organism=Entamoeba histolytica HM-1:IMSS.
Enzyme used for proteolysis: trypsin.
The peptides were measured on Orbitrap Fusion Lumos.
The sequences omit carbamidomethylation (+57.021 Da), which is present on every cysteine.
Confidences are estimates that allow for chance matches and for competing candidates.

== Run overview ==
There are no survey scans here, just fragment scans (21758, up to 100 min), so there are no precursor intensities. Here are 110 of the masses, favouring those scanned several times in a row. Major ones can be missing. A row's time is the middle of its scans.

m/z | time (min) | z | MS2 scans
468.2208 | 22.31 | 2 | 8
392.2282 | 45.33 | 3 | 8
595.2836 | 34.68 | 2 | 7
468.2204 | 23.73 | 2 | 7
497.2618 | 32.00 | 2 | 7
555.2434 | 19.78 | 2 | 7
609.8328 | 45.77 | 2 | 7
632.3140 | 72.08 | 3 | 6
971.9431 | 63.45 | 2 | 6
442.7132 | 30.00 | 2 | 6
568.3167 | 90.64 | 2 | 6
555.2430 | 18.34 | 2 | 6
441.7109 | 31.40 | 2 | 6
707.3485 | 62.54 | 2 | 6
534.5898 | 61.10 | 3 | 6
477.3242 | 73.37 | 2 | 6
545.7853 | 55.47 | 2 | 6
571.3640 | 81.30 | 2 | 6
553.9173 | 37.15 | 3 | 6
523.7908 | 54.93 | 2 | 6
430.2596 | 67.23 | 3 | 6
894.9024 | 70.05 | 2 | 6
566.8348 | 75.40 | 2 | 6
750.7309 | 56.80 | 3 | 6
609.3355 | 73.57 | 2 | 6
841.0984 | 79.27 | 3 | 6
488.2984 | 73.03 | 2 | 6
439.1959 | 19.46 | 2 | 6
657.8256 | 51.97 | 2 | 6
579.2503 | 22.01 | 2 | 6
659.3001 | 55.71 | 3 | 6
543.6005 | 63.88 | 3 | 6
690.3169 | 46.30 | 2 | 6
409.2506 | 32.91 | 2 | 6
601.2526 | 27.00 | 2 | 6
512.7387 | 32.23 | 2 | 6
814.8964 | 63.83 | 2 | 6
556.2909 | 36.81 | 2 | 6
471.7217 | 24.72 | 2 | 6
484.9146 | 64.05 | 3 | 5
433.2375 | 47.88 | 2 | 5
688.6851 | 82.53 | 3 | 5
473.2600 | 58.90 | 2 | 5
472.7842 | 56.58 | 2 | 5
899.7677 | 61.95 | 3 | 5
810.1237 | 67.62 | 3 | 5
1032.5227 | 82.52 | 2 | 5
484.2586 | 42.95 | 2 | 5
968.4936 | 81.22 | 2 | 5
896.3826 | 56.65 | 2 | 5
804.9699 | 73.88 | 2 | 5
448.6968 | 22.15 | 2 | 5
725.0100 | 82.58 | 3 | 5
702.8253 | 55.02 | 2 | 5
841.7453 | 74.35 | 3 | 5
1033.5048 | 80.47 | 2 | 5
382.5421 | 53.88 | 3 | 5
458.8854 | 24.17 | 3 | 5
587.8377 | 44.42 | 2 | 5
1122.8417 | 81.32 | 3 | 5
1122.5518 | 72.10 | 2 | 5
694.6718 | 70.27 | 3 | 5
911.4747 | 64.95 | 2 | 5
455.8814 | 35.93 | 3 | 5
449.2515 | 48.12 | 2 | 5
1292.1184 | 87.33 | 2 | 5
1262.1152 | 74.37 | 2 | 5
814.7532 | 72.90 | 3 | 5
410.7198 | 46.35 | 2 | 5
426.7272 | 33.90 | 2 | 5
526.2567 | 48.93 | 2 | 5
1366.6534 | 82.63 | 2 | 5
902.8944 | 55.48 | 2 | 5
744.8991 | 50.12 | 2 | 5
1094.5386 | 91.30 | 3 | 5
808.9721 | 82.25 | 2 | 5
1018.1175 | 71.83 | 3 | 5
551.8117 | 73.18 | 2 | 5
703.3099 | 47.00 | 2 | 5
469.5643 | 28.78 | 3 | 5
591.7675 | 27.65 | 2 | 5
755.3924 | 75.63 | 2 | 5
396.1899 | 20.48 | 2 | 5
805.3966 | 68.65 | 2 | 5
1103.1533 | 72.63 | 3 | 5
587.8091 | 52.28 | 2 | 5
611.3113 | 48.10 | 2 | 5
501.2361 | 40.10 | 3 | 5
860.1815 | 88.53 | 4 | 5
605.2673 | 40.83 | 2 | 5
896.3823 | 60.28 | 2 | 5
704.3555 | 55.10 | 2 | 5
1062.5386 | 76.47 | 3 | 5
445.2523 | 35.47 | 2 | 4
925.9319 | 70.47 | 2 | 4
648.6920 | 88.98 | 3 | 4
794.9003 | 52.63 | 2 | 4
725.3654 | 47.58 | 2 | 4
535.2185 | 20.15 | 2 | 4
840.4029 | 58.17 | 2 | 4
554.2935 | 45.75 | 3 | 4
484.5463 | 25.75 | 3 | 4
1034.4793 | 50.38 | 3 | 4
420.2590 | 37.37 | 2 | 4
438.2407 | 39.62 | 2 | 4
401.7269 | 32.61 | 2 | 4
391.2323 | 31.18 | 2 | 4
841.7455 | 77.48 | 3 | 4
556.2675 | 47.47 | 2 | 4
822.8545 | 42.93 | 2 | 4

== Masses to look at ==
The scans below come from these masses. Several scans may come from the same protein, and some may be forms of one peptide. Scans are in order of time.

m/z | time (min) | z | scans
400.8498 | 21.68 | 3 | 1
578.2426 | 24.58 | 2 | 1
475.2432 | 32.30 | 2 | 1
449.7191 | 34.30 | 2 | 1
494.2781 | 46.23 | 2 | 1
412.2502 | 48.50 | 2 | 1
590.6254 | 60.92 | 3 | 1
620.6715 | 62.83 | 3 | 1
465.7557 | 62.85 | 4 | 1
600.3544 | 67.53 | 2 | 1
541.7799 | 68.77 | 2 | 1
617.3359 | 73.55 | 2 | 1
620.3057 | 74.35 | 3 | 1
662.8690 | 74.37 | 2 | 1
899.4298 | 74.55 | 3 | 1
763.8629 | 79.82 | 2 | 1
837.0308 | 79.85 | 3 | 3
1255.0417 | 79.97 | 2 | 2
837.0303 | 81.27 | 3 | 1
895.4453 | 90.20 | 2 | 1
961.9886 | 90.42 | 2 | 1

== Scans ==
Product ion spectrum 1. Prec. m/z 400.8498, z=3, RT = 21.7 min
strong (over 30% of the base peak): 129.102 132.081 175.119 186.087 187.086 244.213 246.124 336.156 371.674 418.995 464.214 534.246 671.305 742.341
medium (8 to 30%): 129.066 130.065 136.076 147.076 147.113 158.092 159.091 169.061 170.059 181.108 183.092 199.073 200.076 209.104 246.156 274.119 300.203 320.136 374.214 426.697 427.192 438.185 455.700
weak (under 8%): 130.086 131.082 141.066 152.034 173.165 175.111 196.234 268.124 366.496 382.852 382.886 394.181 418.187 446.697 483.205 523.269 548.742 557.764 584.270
Candidate: SWGQAHCQAR (prob. 99%)
Source protein: Dipeptidyl peptidase 3 (EHI_110750, C4LUC2)
Labelled peaks: 158.092 = y1-NH3 | 159.091 = immonium W | 175.119 = y1 | 181.108 = AH-CO internal | 186.087 = GQ internal | 209.104 = AH internal | 246.124 = a2 | 246.156 = y2 | 274.119 = b2 | 336.156 = y5++ | 371.674 = y6++ | 374.214 = y3 | 394.181 = GQAH internal | 427.192 = y7-NH3++ | 455.700 = y8-NH3++ | 464.214 = y8++ | 534.246 = y4 | 548.742 = y9-NH3++ | 671.305 = y5 | 742.341 = y6

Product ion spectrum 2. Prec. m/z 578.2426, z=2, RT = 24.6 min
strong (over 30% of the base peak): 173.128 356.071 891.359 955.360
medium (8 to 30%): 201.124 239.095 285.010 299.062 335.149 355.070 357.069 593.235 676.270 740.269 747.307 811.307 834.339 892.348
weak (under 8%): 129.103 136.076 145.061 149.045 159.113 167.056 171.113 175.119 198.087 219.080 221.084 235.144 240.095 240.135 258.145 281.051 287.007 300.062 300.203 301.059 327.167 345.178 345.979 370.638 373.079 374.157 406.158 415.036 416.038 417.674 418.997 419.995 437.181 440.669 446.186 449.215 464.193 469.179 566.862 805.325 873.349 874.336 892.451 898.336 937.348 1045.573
Candidate: SLGSAM(+15.99)EECR (prob. 99%)
Source protein: Dipeptidyl peptidase 3 (EHI_110750, C4LUC2)
Labelled peaks: 145.061 = GS internal | 171.113 = LG internal | 173.128 = a2 | 175.119 = y1 | 201.124 = b2 | 219.080 = AM(+15.99) internal | 240.135 = b3-H2O | 258.145 = b3 | 327.167 = b4-H2O | 335.149 = y2 | 345.178 = b4 | 370.638 = y5++ | 374.157 = y6-CH4SO++ | 406.158 = y6++ | 440.669 = y7-H2O++ | 446.186 = y3-H2O | 464.193 = y3 | 469.179 = y8-H2O++ | 593.235 = y4 | 676.270 = y5-CH4SO | 740.269 = y5 | 747.307 = y6-CH4SO | 811.307 = y6 | 834.339 = y7-CH4SO | 891.359 = y8-CH4SO | 898.336 = y7 | 937.348 = y8-H2O | 955.360 = y8

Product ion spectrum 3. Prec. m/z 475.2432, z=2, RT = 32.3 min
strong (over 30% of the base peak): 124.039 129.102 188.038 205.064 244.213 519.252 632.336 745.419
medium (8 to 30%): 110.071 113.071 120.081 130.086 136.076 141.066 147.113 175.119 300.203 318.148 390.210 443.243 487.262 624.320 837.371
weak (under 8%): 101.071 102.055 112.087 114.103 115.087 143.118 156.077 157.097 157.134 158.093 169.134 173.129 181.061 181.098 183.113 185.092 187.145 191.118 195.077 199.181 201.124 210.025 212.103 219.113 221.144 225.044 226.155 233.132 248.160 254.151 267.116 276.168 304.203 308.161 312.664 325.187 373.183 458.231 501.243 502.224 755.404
Candidate: GM(+15.99)LLENTR (prob. 99%)
Source protein: Dipeptidyl peptidase 3 (EHI_110750, C4LUC2)
Labelled peaks: 102.055 = immonium E | 112.087 = immonium R-NH3 | 141.066 = b2-CH4SO | 158.093 = y1-NH3 | 175.119 = y1 | 205.064 = b2 | 254.151 = b3-CH4SO | 276.168 = y2 | 308.161 = y5-NH3++ | 318.148 = b3 | 373.183 = y3-NH3 | 390.210 = y3 | 443.243 = p-CH4SO++ | 501.243 = y4-H2O | 502.224 = y4-NH3 | 519.252 = y4 | 632.336 = y5 | 745.419 = y6

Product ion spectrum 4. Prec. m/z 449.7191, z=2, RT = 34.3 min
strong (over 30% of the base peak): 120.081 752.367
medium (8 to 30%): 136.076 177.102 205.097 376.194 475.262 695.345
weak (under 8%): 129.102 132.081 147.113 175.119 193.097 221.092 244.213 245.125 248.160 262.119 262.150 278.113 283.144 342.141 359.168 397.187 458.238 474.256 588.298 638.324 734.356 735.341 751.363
Candidate: FYNPETK (prob. 99%)
Source protein: Dipeptidyl peptidase 3 (EHI_110750, C4LUC2)
Labelled peaks: 120.081 = immonium F | 129.102 = y1-H2O | 136.076 = immonium Y | 147.113 = y1 | 248.160 = y2 | 278.113 = YN internal | 283.144 = a2 | 397.187 = a3 | 474.256 = y4 | 588.298 = y5 | 751.363 = y6

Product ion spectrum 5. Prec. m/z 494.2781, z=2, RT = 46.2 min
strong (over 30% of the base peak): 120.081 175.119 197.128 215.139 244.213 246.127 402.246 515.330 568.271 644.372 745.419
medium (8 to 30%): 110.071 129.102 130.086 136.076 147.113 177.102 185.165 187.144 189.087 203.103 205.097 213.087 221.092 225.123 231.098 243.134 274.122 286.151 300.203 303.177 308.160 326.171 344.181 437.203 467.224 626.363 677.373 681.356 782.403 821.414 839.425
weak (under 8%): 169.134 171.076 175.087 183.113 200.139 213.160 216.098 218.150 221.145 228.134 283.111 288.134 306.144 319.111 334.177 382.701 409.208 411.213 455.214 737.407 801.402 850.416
Candidate: ELTELVQR (prob. 99%)
Source protein: Dipeptidyl peptidase 3 (EHI_110750, C4LUC2)
Labelled peaks: 175.119 = y1 | 185.165 = LV-CO internal | 200.139 = VQ-CO internal | 203.103 = TE-CO internal | 213.087 = TE-H2O internal | 213.160 = LV internal | 215.139 = a2 | 225.123 = b2-H2O | 228.134 = VQ internal | 231.098 = TE internal | 243.134 = b2 | 286.151 = y2-NH3 | 303.177 = y2 | 326.171 = b3-H2O | 344.181 = b3 | 402.246 = y3 | 455.214 = b4-H2O | 515.330 = y4 | 626.363 = y5-H2O | 644.372 = y5 | 745.419 = y6

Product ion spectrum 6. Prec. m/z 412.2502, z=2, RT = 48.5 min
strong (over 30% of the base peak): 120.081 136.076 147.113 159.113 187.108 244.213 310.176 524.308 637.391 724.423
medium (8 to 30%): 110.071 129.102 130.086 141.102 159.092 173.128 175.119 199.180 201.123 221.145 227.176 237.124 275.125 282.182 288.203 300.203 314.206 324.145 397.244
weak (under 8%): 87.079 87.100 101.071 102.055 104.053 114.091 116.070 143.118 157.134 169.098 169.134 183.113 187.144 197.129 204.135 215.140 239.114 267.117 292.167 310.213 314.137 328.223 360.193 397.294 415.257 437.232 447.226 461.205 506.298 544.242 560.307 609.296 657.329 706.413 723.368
Candidate: VSLITYK (prob. 99%)
Source protein: Dipeptidyl peptidase 3 (EHI_110750, C4LUC2)
Labelled peaks: 129.102 = y1-H2O | 130.086 = y1-NH3 | 136.076 = immonium Y | 147.113 = y1 | 159.113 = a2 | 169.098 = b2-H2O | 173.128 = SL-CO internal | 183.113 = SL-H2O internal | 187.108 = b2 | 187.144 = IT-CO internal | 197.129 = IT-H2O internal | 199.180 = LI-CO internal | 201.123 = SL internal | 215.140 = IT internal | 227.176 = LI internal | 282.182 = b3-H2O | 292.167 = y2-H2O | 310.176 = y2 | 310.213 = LIT-H2O internal | 314.206 = SLI internal | 328.223 = LIT internal | 415.257 = SLIT internal | 506.298 = y4-H2O | 524.308 = y4 | 637.391 = y5 | 706.413 = y6-H2O | 724.423 = y6

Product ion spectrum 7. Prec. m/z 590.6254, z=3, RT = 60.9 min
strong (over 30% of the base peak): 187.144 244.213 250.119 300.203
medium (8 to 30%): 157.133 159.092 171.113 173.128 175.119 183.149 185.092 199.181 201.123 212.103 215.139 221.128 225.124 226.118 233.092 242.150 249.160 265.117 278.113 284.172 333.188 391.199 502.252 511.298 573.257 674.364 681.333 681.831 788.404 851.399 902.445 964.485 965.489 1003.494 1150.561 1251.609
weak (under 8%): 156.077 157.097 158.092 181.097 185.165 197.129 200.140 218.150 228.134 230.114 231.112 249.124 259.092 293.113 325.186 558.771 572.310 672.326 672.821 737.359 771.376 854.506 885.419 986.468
Candidate: NYIQTFTNNYNLHK (prob. 99%)
Source protein: Dipeptidyl peptidase 3 (EHI_110750, C4LUC2)
Labelled peaks: 250.119 = a2 | 278.113 = b2 | 284.172 = y2 | 391.199 = b3 | 502.252 = y8++ | 511.298 = y4 | 674.364 = y5 | 681.333 = y11-H2O++ | 681.831 = y11-NH3++ | 771.376 = y6-NH3 | 788.404 = y6 | 851.399 = b7-NH3 | 885.419 = y7-NH3 | 902.445 = y7 | 986.468 = y8-NH3 | 1003.494 = y8 | 1150.561 = y9 | 1251.609 = y10

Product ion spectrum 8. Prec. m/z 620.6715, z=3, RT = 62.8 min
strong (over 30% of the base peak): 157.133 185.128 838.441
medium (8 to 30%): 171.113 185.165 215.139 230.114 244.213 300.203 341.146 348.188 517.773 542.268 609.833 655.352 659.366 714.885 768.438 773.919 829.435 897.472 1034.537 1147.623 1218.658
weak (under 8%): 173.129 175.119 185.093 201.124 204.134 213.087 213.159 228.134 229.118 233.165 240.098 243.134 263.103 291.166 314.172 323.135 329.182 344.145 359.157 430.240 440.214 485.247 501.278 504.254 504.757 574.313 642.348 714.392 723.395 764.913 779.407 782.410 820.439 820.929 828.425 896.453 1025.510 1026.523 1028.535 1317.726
Candidate: ALETQVALHELLGHGSGK (prob. 99%)
Source protein: Dipeptidyl peptidase 3 (EHI_110750, C4LUC2)
Labelled peaks: 157.133 = a2 | 171.113 = VA internal | 185.128 = b2 | 204.134 = y2 | 215.139 = LE-CO internal | 228.134 = QV internal | 230.114 = TQ internal | 243.134 = LE internal | 291.166 = y3 | 314.172 = b3 | 329.182 = TQV internal | 341.146 = ETQ-H2O internal | 348.188 = y4 | 359.157 = ETQ internal | 485.247 = y5 | 517.773 = y10++ | 542.268 = y6 | 574.313 = y11++ | 609.833 = y12++ | 642.348 = b6 | 655.352 = y7 | 659.366 = y13++ | 714.392 = y14-H2O++ | 714.885 = y14-NH3++ | 723.395 = y14++ | 764.913 = y15-H2O++ | 768.438 = y8 | 773.919 = y15++ | 829.435 = y16-H2O++ | 838.441 = y16++ | 897.472 = y9 | 1034.537 = y10 | 1147.623 = y11 | 1218.658 = y12 | 1317.726 = y13

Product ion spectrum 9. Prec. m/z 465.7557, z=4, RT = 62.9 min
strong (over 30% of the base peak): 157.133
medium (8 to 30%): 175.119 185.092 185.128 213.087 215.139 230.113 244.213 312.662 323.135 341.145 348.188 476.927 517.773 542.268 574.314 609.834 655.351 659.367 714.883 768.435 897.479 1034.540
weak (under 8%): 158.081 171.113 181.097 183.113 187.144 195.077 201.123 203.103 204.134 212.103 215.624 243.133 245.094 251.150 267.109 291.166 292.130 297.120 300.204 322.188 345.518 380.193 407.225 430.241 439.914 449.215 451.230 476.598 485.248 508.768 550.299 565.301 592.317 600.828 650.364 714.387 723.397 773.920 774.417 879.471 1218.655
The same neutral mass as scan 8, at another charge and at about the same time. Recurring here: scan 8's y10, y10++, y11++, y12, y12++, y13++, y14++ and y15++.
Candidate: ALETQVALHELLGHGSGK (prob. 99%)
Source protein: Dipeptidyl peptidase 3 (EHI_110750, C4LUC2)
Labelled peaks: 157.133 = a2 | 171.113 = VA internal | 185.128 = b2 | 204.134 = y2 | 212.103 = TQ-H2O internal | 215.139 = LE-CO internal | 230.113 = TQ internal | 243.133 = LE internal | 251.150 = LH internal | 267.109 = HE internal | 291.166 = y3 | 322.188 = ALH internal | 345.518 = y10+++ | 348.188 = y4 | 380.193 = LHE internal | 439.914 = y13+++ | 451.230 = ALHE internal | 485.248 = y5 | 508.768 = y10-H2O++ | 517.773 = y10++ | 542.268 = y6 | 574.314 = y11++ | 600.828 = y12-H2O++ | 609.834 = y12++ | 650.364 = y13-H2O++ | 655.351 = y7 | 659.367 = y13++ | 714.387 = y14-H2O++ | 714.883 = y14-NH3++ | 723.397 = y14++ | 768.435 = y8 | 773.920 = y15++ | 774.417 = y15++ isotope | 879.471 = y9-H2O | 897.479 = y9 | 1034.540 = y10 | 1218.655 = y12

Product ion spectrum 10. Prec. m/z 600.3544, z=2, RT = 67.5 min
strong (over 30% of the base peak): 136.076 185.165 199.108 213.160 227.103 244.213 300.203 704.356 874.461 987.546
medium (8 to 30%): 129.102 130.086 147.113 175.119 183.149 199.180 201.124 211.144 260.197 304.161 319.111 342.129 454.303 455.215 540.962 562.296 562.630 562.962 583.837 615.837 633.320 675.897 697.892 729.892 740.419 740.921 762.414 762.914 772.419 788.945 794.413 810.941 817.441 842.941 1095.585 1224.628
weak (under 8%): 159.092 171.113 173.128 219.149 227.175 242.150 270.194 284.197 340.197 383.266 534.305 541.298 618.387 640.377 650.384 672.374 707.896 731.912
Candidate: LVIGIASIEER (prob. 99%)
Source protein: Dipeptidyl peptidase 3 (EHI_110750, C4LUC2)
Labelled peaks: 175.119 = y1 | 185.165 = a2 | 213.160 = b2 | 242.150 = GIA internal | 284.197 = IGI internal | 304.161 = y2 | 383.266 = b4 | 633.320 = y5 | 704.356 = y6 | 817.441 = y7 | 874.461 = y8 | 987.546 = y9

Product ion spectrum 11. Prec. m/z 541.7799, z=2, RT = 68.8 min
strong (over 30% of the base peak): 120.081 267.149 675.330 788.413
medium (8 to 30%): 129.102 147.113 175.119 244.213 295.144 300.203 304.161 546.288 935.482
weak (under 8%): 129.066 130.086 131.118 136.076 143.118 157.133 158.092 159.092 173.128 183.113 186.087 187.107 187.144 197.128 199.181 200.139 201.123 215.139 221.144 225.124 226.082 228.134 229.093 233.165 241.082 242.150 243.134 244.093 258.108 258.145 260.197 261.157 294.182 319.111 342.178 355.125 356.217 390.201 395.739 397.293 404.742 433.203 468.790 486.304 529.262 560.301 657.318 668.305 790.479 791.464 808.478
Candidate: FFIELEER (prob. 99%)
Source protein: Uncharacterized protein (EHI_068710, C4LU61)
Labelled peaks: 120.081 = immonium F | 158.092 = y1-NH3 | 175.119 = y1 | 215.139 = IE-CO internal | 225.124 = IE-H2O internal | 233.165 = FI-CO internal | 243.134 = IE internal | 261.157 = FI internal | 267.149 = a2 | 295.144 = b2 | 304.161 = y2 | 356.217 = IEL internal | 390.201 = FIE internal | 433.203 = y3 | 529.262 = y4-NH3 | 546.288 = y4 | 657.318 = y5-H2O | 675.330 = y5 | 788.413 = y6 | 935.482 = y7

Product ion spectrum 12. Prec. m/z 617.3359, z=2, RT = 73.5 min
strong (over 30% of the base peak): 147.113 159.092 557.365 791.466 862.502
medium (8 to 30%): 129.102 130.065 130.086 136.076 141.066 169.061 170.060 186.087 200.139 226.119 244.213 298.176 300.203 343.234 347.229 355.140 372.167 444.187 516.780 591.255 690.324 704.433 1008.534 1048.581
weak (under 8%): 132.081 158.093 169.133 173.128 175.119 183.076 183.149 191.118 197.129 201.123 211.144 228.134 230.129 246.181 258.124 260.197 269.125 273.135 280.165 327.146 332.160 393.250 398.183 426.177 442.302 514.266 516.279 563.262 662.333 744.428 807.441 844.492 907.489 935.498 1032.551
Candidate: ANWASFPISIK (prob. 99%)
Source protein: Dipeptidyl peptidase 3 (EHI_110750, C4LUC2)
Labelled peaks: 129.102 = y1-H2O | 130.086 = y1-NH3 | 147.113 = y1 | 158.093 = a2 | 159.092 = immonium W | 169.061 = b2-NH3 | 173.128 = IS-CO internal | 183.149 = PI-CO internal | 186.087 = b2 | 201.123 = IS internal | 211.144 = PI internal | 230.129 = WA-CO internal | 258.124 = WA internal | 260.197 = y2 | 280.165 = PIS-H2O internal | 298.176 = PIS internal | 332.160 = SFP internal | 347.229 = y3 | 355.140 = b3-NH3 | 372.167 = b3 | 426.177 = b4-NH3 | 442.302 = y4-H2O | 516.279 = y9-NH3++ | 557.365 = y5 | 704.433 = y6 | 791.466 = y7 | 844.492 = y8-H2O | 862.502 = y8 | 1048.581 = y9

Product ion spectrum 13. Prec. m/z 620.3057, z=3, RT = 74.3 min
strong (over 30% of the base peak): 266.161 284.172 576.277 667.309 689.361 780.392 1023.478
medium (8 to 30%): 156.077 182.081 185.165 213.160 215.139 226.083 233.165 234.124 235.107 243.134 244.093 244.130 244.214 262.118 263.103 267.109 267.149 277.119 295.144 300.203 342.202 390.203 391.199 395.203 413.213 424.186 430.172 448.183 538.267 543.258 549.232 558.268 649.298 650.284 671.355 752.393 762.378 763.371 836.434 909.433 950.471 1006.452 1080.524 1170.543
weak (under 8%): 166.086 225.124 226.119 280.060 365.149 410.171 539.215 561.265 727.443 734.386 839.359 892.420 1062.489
Candidate: KDFFELENFIYEHK (prob. 99%)
Source protein: Uncharacterized protein (EHI_068710, C4LU61)
Labelled peaks: 215.139 = EL-CO internal | 225.124 = EL-H2O internal | 226.083 = EN-H2O internal | 226.119 = b2-H2O | 234.124 = NF-CO internal | 235.107 = DF-CO internal | 243.134 = EL internal | 244.093 = EN internal | 244.130 = b2 | 262.118 = NF internal | 263.103 = DF internal | 266.161 = y2-H2O | 267.109 = EH internal | 267.149 = FF-CO internal | 277.119 = FE internal | 284.172 = y2 | 295.144 = FF internal | 390.203 = FEL internal | 391.199 = b3 | 395.203 = y3-H2O | 410.171 = DFF internal | 413.213 = y3 | 424.186 = FFE internal | 430.172 = YEH internal | 538.267 = b4 | 539.215 = DFFE internal | 543.258 = IYEH internal | 558.268 = y4-H2O | 576.277 = y4 | 649.298 = b5-H2O | 650.284 = b5-NH3 | 667.309 = b5 | 671.355 = y5-H2O | 689.361 = y5 | 752.393 = a6 | 762.378 = b6-H2O | 763.371 = b6-NH3 | 780.392 = b6 | 836.434 = y6 | 909.433 = b7 | 950.471 = y7 | 1006.452 = b8-NH3 | 1023.478 = b8 | 1062.489 = y8-NH3 | 1170.543 = b9

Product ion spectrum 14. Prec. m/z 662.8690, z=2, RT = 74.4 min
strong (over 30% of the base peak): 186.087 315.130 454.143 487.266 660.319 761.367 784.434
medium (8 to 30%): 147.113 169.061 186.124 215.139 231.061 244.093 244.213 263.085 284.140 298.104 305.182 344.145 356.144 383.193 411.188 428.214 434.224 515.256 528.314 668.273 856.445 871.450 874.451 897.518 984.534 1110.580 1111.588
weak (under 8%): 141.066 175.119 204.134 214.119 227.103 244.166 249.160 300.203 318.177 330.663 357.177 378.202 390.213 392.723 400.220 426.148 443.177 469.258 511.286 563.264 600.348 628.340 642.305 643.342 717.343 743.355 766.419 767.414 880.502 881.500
Candidate: ANEILPSLPWGK (prob. 99%)
Source protein: Dipeptidyl peptidase 3 (EHI_110750, C4LUC2)
Labelled peaks: 147.113 = y1 | 169.061 = b2-NH3 | 186.087 = b2 | 186.124 = y2-H2O | 204.134 = y2 | 298.104 = b3-NH3 | 315.130 = b3 | 357.177 = NEI internal | 390.213 = y3 | 392.723 = y7++ | 400.220 = a4 | 411.188 = b4-NH3 | 428.214 = b4 | 469.258 = y4-H2O | 487.266 = y4 | 600.348 = y5 | 766.419 = y7-H2O | 767.414 = y7-NH3 | 784.434 = y7 | 897.518 = y8

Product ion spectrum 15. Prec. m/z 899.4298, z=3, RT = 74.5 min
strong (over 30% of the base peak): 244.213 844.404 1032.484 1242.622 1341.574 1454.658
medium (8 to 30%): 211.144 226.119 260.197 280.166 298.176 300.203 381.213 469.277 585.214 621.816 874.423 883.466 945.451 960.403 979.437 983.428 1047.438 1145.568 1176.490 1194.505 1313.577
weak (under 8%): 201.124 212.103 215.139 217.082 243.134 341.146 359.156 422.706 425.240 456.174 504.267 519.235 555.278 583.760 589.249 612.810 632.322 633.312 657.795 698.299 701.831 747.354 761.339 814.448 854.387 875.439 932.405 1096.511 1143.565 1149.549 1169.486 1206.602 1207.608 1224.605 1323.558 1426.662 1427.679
Candidate: ATADTEYAHSFFIPLSTPNEDELK (prob. 99%)
Source protein: Dipeptidyl peptidase 3 (EHI_110750, C4LUC2)
Labelled peaks: 201.124 = LS internal | 211.144 = IP internal | 212.103 = PN internal | 215.139 = EL-CO internal | 217.082 = DT internal | 226.119 = b3-H2O | 243.134 = EL internal | 260.197 = y2 | 280.166 = PLS-H2O internal | 298.176 = PLS internal | 341.146 = b4-H2O | 359.156 = b4 | 422.706 = y7++ | 456.174 = PNED internal | 504.267 = y4 | 519.235 = HSFF internal | 585.214 = PNEDE internal | 589.249 = b6 | 612.810 = y11-H2O++ | 621.816 = y11++ | 633.312 = y5 | 698.299 = PNEDEL internal | 747.354 = y6 | 844.404 = y7 | 932.405 = a9 | 945.451 = y8 | 960.403 = b9 | 1032.484 = y9 | 1047.438 = b10 | 1145.568 = y10 | 1176.490 = b11-H2O | 1194.505 = b11 | 1224.605 = y11-H2O | 1242.622 = y11 | 1313.577 = a12 | 1323.558 = b12-H2O | 1341.574 = b12 | 1426.662 = a13 | 1454.658 = b13

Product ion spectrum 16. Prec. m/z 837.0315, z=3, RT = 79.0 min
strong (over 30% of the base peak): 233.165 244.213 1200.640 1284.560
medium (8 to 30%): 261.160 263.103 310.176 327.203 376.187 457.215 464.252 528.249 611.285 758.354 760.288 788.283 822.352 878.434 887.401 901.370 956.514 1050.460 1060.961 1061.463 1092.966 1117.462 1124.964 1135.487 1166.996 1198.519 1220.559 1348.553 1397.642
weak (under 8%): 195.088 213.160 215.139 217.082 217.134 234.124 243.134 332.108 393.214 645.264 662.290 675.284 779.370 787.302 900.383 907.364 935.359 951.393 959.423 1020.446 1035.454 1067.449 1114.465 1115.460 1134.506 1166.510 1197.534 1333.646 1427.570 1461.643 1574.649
Candidate: (-17.03)-QSKCQNGYVSIEGICHNCSER (prob. 60%); else something else (prob. 40%)
Source protein: Tyrosine kinase, putative (EHI_124500, C4LZI6), if the peptide is right
Labelled peaks: 1114.465 = y9-H2O | 1115.460 = y9-H2O isotope | 1117.462 = b10-H2O | 1135.487 = b10 | 1461.643 = y12

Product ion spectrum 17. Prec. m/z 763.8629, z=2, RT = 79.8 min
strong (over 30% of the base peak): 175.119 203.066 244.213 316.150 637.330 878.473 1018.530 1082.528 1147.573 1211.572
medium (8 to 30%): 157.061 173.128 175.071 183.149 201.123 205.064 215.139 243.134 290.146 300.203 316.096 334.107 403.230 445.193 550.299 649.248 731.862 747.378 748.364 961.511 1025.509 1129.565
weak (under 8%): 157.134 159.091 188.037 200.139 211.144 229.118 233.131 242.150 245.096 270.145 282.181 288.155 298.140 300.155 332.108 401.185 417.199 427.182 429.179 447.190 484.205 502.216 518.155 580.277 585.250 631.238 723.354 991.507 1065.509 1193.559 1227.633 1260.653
Candidate: SDIEGM(+15.99)IQSFLDR (prob. 99%)
Source protein: Dipeptidyl peptidase 3 (EHI_110750, C4LUC2)
Labelled peaks: 175.071 = a2 | 175.119 = y1 | 201.123 = DI-CO internal | 203.066 = b2 | 205.064 = GM(+15.99) internal | 215.139 = IE-CO internal | 229.118 = DI internal | 242.150 = IQ internal | 243.134 = IE internal | 288.155 = a3 | 290.146 = y2 | 298.140 = b3-H2O | 300.155 = IEG internal | 316.096 = EGM(+15.99)-H2O internal | 316.150 = b3 | 334.107 = EGM(+15.99) internal | 403.230 = y3 | 417.199 = a4 | 427.182 = b4-H2O | 445.193 = b4 | 447.190 = IEGM(+15.99) internal | 484.205 = b5-H2O | 502.216 = b5 | 550.299 = y4 | 585.250 = b6-CH4SO | 631.238 = b6-H2O | 637.330 = y5 | 649.248 = b6 | 731.862 = p-CH4SO++ | 747.378 = y6-H2O | 748.364 = y6-NH3 | 878.473 = y7 | 961.511 = y8-CH4SO | 1018.530 = y9-CH4SO | 1025.509 = y8 | 1065.509 = y9-NH3 | 1082.528 = y9 | 1147.573 = y10-CH4SO | 1193.559 = y10-H2O | 1211.572 = y10 | 1260.653 = y11-CH4SO

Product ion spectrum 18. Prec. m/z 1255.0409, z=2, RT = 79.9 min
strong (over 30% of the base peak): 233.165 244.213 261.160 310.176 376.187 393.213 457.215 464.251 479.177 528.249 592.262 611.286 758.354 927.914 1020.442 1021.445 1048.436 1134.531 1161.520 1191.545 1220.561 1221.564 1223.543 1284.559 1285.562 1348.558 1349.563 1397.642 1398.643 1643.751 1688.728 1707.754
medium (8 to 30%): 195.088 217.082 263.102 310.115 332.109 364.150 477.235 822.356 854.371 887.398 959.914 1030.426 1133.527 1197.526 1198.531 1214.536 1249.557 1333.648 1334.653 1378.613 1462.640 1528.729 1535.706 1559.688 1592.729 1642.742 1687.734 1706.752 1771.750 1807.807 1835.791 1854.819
Candidate: (-17.03)-QSKCQNGYVSIEGICHNCSER (prob. 60%); else something else (prob. 40%)
Source protein: Tyrosine kinase, putative (EHI_124500, C4LZI6), if the peptide is right
Labelled peaks: 854.371 = b15++ | 1030.426 = b9-H2O | 1048.436 = b9 | 1706.752 = y14-NH3 | 1707.754 = b15

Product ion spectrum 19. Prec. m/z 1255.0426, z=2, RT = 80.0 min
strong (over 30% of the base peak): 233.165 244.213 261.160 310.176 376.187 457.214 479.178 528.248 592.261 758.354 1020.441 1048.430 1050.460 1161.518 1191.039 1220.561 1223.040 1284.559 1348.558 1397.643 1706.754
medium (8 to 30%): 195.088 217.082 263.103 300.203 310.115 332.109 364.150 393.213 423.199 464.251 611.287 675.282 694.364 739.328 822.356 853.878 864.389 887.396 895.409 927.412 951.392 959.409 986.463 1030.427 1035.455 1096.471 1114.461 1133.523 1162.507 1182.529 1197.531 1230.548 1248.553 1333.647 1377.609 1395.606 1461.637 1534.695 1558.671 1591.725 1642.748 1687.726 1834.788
Candidate: (-17.03)-QSKCQNGYVSIEGICHNCSER (prob. 60%); else something else (prob. 40%)
Source protein: Tyrosine kinase, putative (EHI_124500, C4LZI6), if the peptide is right
Labelled peaks: 853.878 = y14-NH3++ | 1030.427 = b9-H2O | 1114.461 = y9-H2O | 1230.548 = b11-H2O | 1248.553 = b11 | 1377.609 = b12 | 1461.637 = y12 | 1706.754 = y14-NH3

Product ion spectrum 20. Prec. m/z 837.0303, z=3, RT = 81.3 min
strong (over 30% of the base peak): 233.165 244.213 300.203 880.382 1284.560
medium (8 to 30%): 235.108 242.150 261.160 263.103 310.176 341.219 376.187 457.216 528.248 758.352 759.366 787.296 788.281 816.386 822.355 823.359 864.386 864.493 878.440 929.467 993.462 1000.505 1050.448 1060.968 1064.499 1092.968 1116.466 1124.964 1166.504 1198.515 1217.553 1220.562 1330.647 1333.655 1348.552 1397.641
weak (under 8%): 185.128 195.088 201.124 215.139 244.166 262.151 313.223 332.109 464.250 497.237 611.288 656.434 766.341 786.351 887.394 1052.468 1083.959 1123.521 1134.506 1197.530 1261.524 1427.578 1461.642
Candidate: (-17.03)-QSKCQNGYVSIEGICHNCSER (prob. 60%); else something else (prob. 40%)
Source protein: Tyrosine kinase, putative (EHI_124500, C4LZI6), if the peptide is right
Labelled peaks: 1261.524 = y10 | 1461.642 = y12
Another precursor seems to contribute: GLAVMNTFGPDNIIAIGGGSAM(+15.99)DAAK (3+), giving 242.150 = b3 | 341.219 = b4 | 766.341 = y8 | 823.359 = y9 | 880.382 = y10 | 993.462 = y11 | 1064.499 = y12 | 1330.647 = b13

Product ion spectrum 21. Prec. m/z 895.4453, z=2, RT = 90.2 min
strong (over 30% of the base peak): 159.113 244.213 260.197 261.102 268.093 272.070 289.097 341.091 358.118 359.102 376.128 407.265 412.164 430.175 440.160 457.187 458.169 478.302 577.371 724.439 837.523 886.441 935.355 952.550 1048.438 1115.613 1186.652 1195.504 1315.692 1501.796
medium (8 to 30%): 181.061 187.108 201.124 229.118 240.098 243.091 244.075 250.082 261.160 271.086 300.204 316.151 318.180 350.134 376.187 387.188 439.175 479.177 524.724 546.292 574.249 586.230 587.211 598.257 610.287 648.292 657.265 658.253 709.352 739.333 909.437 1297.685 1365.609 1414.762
Candidate: QCSVEAYDIFVAFLK (prob. 99%)
Source protein: Dipeptidyl peptidase 3 (EHI_110750, C4LUC2)
Labelled peaks: 159.113 = SV-CO internal | 187.108 = SV internal | 201.124 = VE-CO internal | 229.118 = VE internal | 260.197 = y2 | 261.102 = a2 | 261.160 = IF internal | 271.086 = b2-H2O | 272.070 = b2-NH3 | 289.097 = b2 | 316.151 = SVE internal | 318.180 = FVA internal | 350.134 = AYD internal | 358.118 = b3-H2O | 359.102 = b3-NH3 | 376.128 = b3 | 376.187 = DIF internal | 387.188 = SVEA internal | 407.265 = y3 | 457.187 = b4-H2O | 458.169 = b4-NH3 | 478.302 = y4 | 479.177 = EAYD internal | 577.371 = y5 | 586.230 = b5-H2O | 587.211 = b5-NH3 | 657.265 = b6-H2O | 658.253 = b6-NH3 | 724.439 = y6 | 837.523 = y7 | 886.441 = p-H2O++ | 935.355 = b8-H2O | 952.550 = y8 | 1048.438 = b9-H2O | 1115.613 = y9 | 1186.652 = y10 | 1195.504 = b10-H2O | 1297.685 = y11-H2O | 1315.692 = y11 | 1365.609 = b12-H2O | 1414.762 = y12 | 1501.796 = y13

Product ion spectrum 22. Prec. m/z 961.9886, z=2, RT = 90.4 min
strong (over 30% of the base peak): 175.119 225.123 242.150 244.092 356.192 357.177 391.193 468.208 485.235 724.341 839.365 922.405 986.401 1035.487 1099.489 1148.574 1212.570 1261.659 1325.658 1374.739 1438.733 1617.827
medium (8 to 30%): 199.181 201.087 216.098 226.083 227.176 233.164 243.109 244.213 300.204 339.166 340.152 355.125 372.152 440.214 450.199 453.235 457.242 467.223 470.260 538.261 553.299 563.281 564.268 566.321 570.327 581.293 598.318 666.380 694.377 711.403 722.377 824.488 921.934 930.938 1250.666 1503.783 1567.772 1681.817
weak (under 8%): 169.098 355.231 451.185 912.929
Candidate: LQNELLLLM(+15.99)DWFSER (prob. 99%)
Source protein: Uncharacterized protein (EHI_068710, C4LU61)
Labelled peaks: 175.119 = y1 | 199.181 = LL-CO internal | 216.098 = NE-CO internal | 225.123 = b2-NH3 | 226.083 = NE-H2O internal | 227.176 = LL internal | 242.150 = b2 | 243.109 = QN internal | 244.092 = NE internal | 339.166 = b3-NH3 | 356.192 = b3 | 357.177 = NEL internal | 372.152 = QNE internal | 391.193 = y3 | 457.242 = a4 | 467.223 = b4-H2O | 468.208 = b4-NH3 | 470.260 = NELL internal | 485.235 = b4 | 538.261 = y4 | 570.327 = a5 | 581.293 = b5-NH3 | 598.318 = b5 | 694.377 = b6-NH3 | 711.403 = b6 | 724.341 = y5 | 824.488 = b7 | 839.365 = y6 | 922.405 = y7-CH4SO | 986.401 = y7 | 1035.487 = y8-CH4SO | 1099.489 = y8 | 1148.574 = y9-CH4SO | 1212.570 = y9 | 1261.659 = y10-CH4SO | 1325.658 = y10 | 1374.739 = y11-CH4SO | 1438.733 = y11 | 1503.783 = y12-CH4SO | 1567.772 = y12 | 1617.827 = y13-CH4SO | 1681.817 = y13

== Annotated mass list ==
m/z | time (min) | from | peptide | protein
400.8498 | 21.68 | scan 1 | SWGQAHCQAR | Dipeptidyl peptidase 3 (C4LUC2)
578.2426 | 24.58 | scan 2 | SLGSAM(+15.99)EECR | Dipeptidyl peptidase 3 (C4LUC2)
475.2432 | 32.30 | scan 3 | GM(+15.99)LLENTR | Dipeptidyl peptidase 3 (C4LUC2)
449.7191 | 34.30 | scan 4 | FYNPETK | Dipeptidyl peptidase 3 (C4LUC2)
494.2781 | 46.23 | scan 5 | ELTELVQR | Dipeptidyl peptidase 3 (C4LUC2)
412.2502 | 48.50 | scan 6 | VSLITYK | Dipeptidyl peptidase 3 (C4LUC2)
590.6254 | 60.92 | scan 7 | NYIQTFTNNYNLHK | Dipeptidyl peptidase 3 (C4LUC2)
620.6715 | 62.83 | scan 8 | ALETQVALHELLGHGSGK | Dipeptidyl peptidase 3 (C4LUC2)
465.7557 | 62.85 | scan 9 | ALETQVALHELLGHGSGK | Dipeptidyl peptidase 3 (C4LUC2)
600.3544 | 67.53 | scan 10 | LVIGIASIEER | Dipeptidyl peptidase 3 (C4LUC2)
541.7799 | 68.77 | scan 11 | FFIELEER | Uncharacterized protein (C4LU61)
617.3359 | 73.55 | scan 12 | ANWASFPISIK | Dipeptidyl peptidase 3 (C4LUC2)
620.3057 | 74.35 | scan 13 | KDFFELENFIYEHK | Uncharacterized protein (C4LU61)
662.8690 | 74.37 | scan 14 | ANEILPSLPWGK | Dipeptidyl peptidase 3 (C4LUC2)
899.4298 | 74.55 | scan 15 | ATADTEYAHSFFIPLSTPNEDELK | Dipeptidyl peptidase 3 (C4LUC2)
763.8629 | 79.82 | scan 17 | SDIEGM(+15.99)IQSFLDR | Dipeptidyl peptidase 3 (C4LUC2)
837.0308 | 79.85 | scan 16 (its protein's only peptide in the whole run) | (-17.03)-QSKCQNGYVSIEGICHNCSER (uncertain) | Tyrosine kinase, putative (C4LZI6), if the peptide is right (rests on one peptide)
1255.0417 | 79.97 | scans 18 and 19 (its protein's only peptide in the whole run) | (-17.03)-QSKCQNGYVSIEGICHNCSER (uncertain) | Tyrosine kinase, putative (C4LZI6), if the peptide is right (rests on one peptide)
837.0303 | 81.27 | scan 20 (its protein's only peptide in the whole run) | (-17.03)-QSKCQNGYVSIEGICHNCSER (uncertain) | Tyrosine kinase, putative (C4LZI6), if the peptide is right (rests on one peptide)
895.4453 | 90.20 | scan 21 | QCSVEAYDIFVAFLK | Dipeptidyl peptidase 3 (C4LUC2)
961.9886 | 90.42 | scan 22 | LQNELLLLM(+15.99)DWFSER | Uncharacterized protein (C4LU61)

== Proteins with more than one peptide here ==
- Scans 1, 2, 3, 4, 5, 6, 7, 8, 9, 10, 12, 14, 15, 17 and 21: 14 peptides of Dipeptidyl peptidase 3 (EHI_110750, C4LUC2). These scans cover residues 35-60, 175-182, 190-200, 246-259, 307-326, 404-421, 460-469, 511-527, 573-596 and 623-642 of its 645 residues.
- Scans 11, 13 and 22: 3 peptides of Uncharacterized protein (EHI_068710, C4LU61). These scans cover residues 57-64, 82-95 and 156-170 of its 260 residues.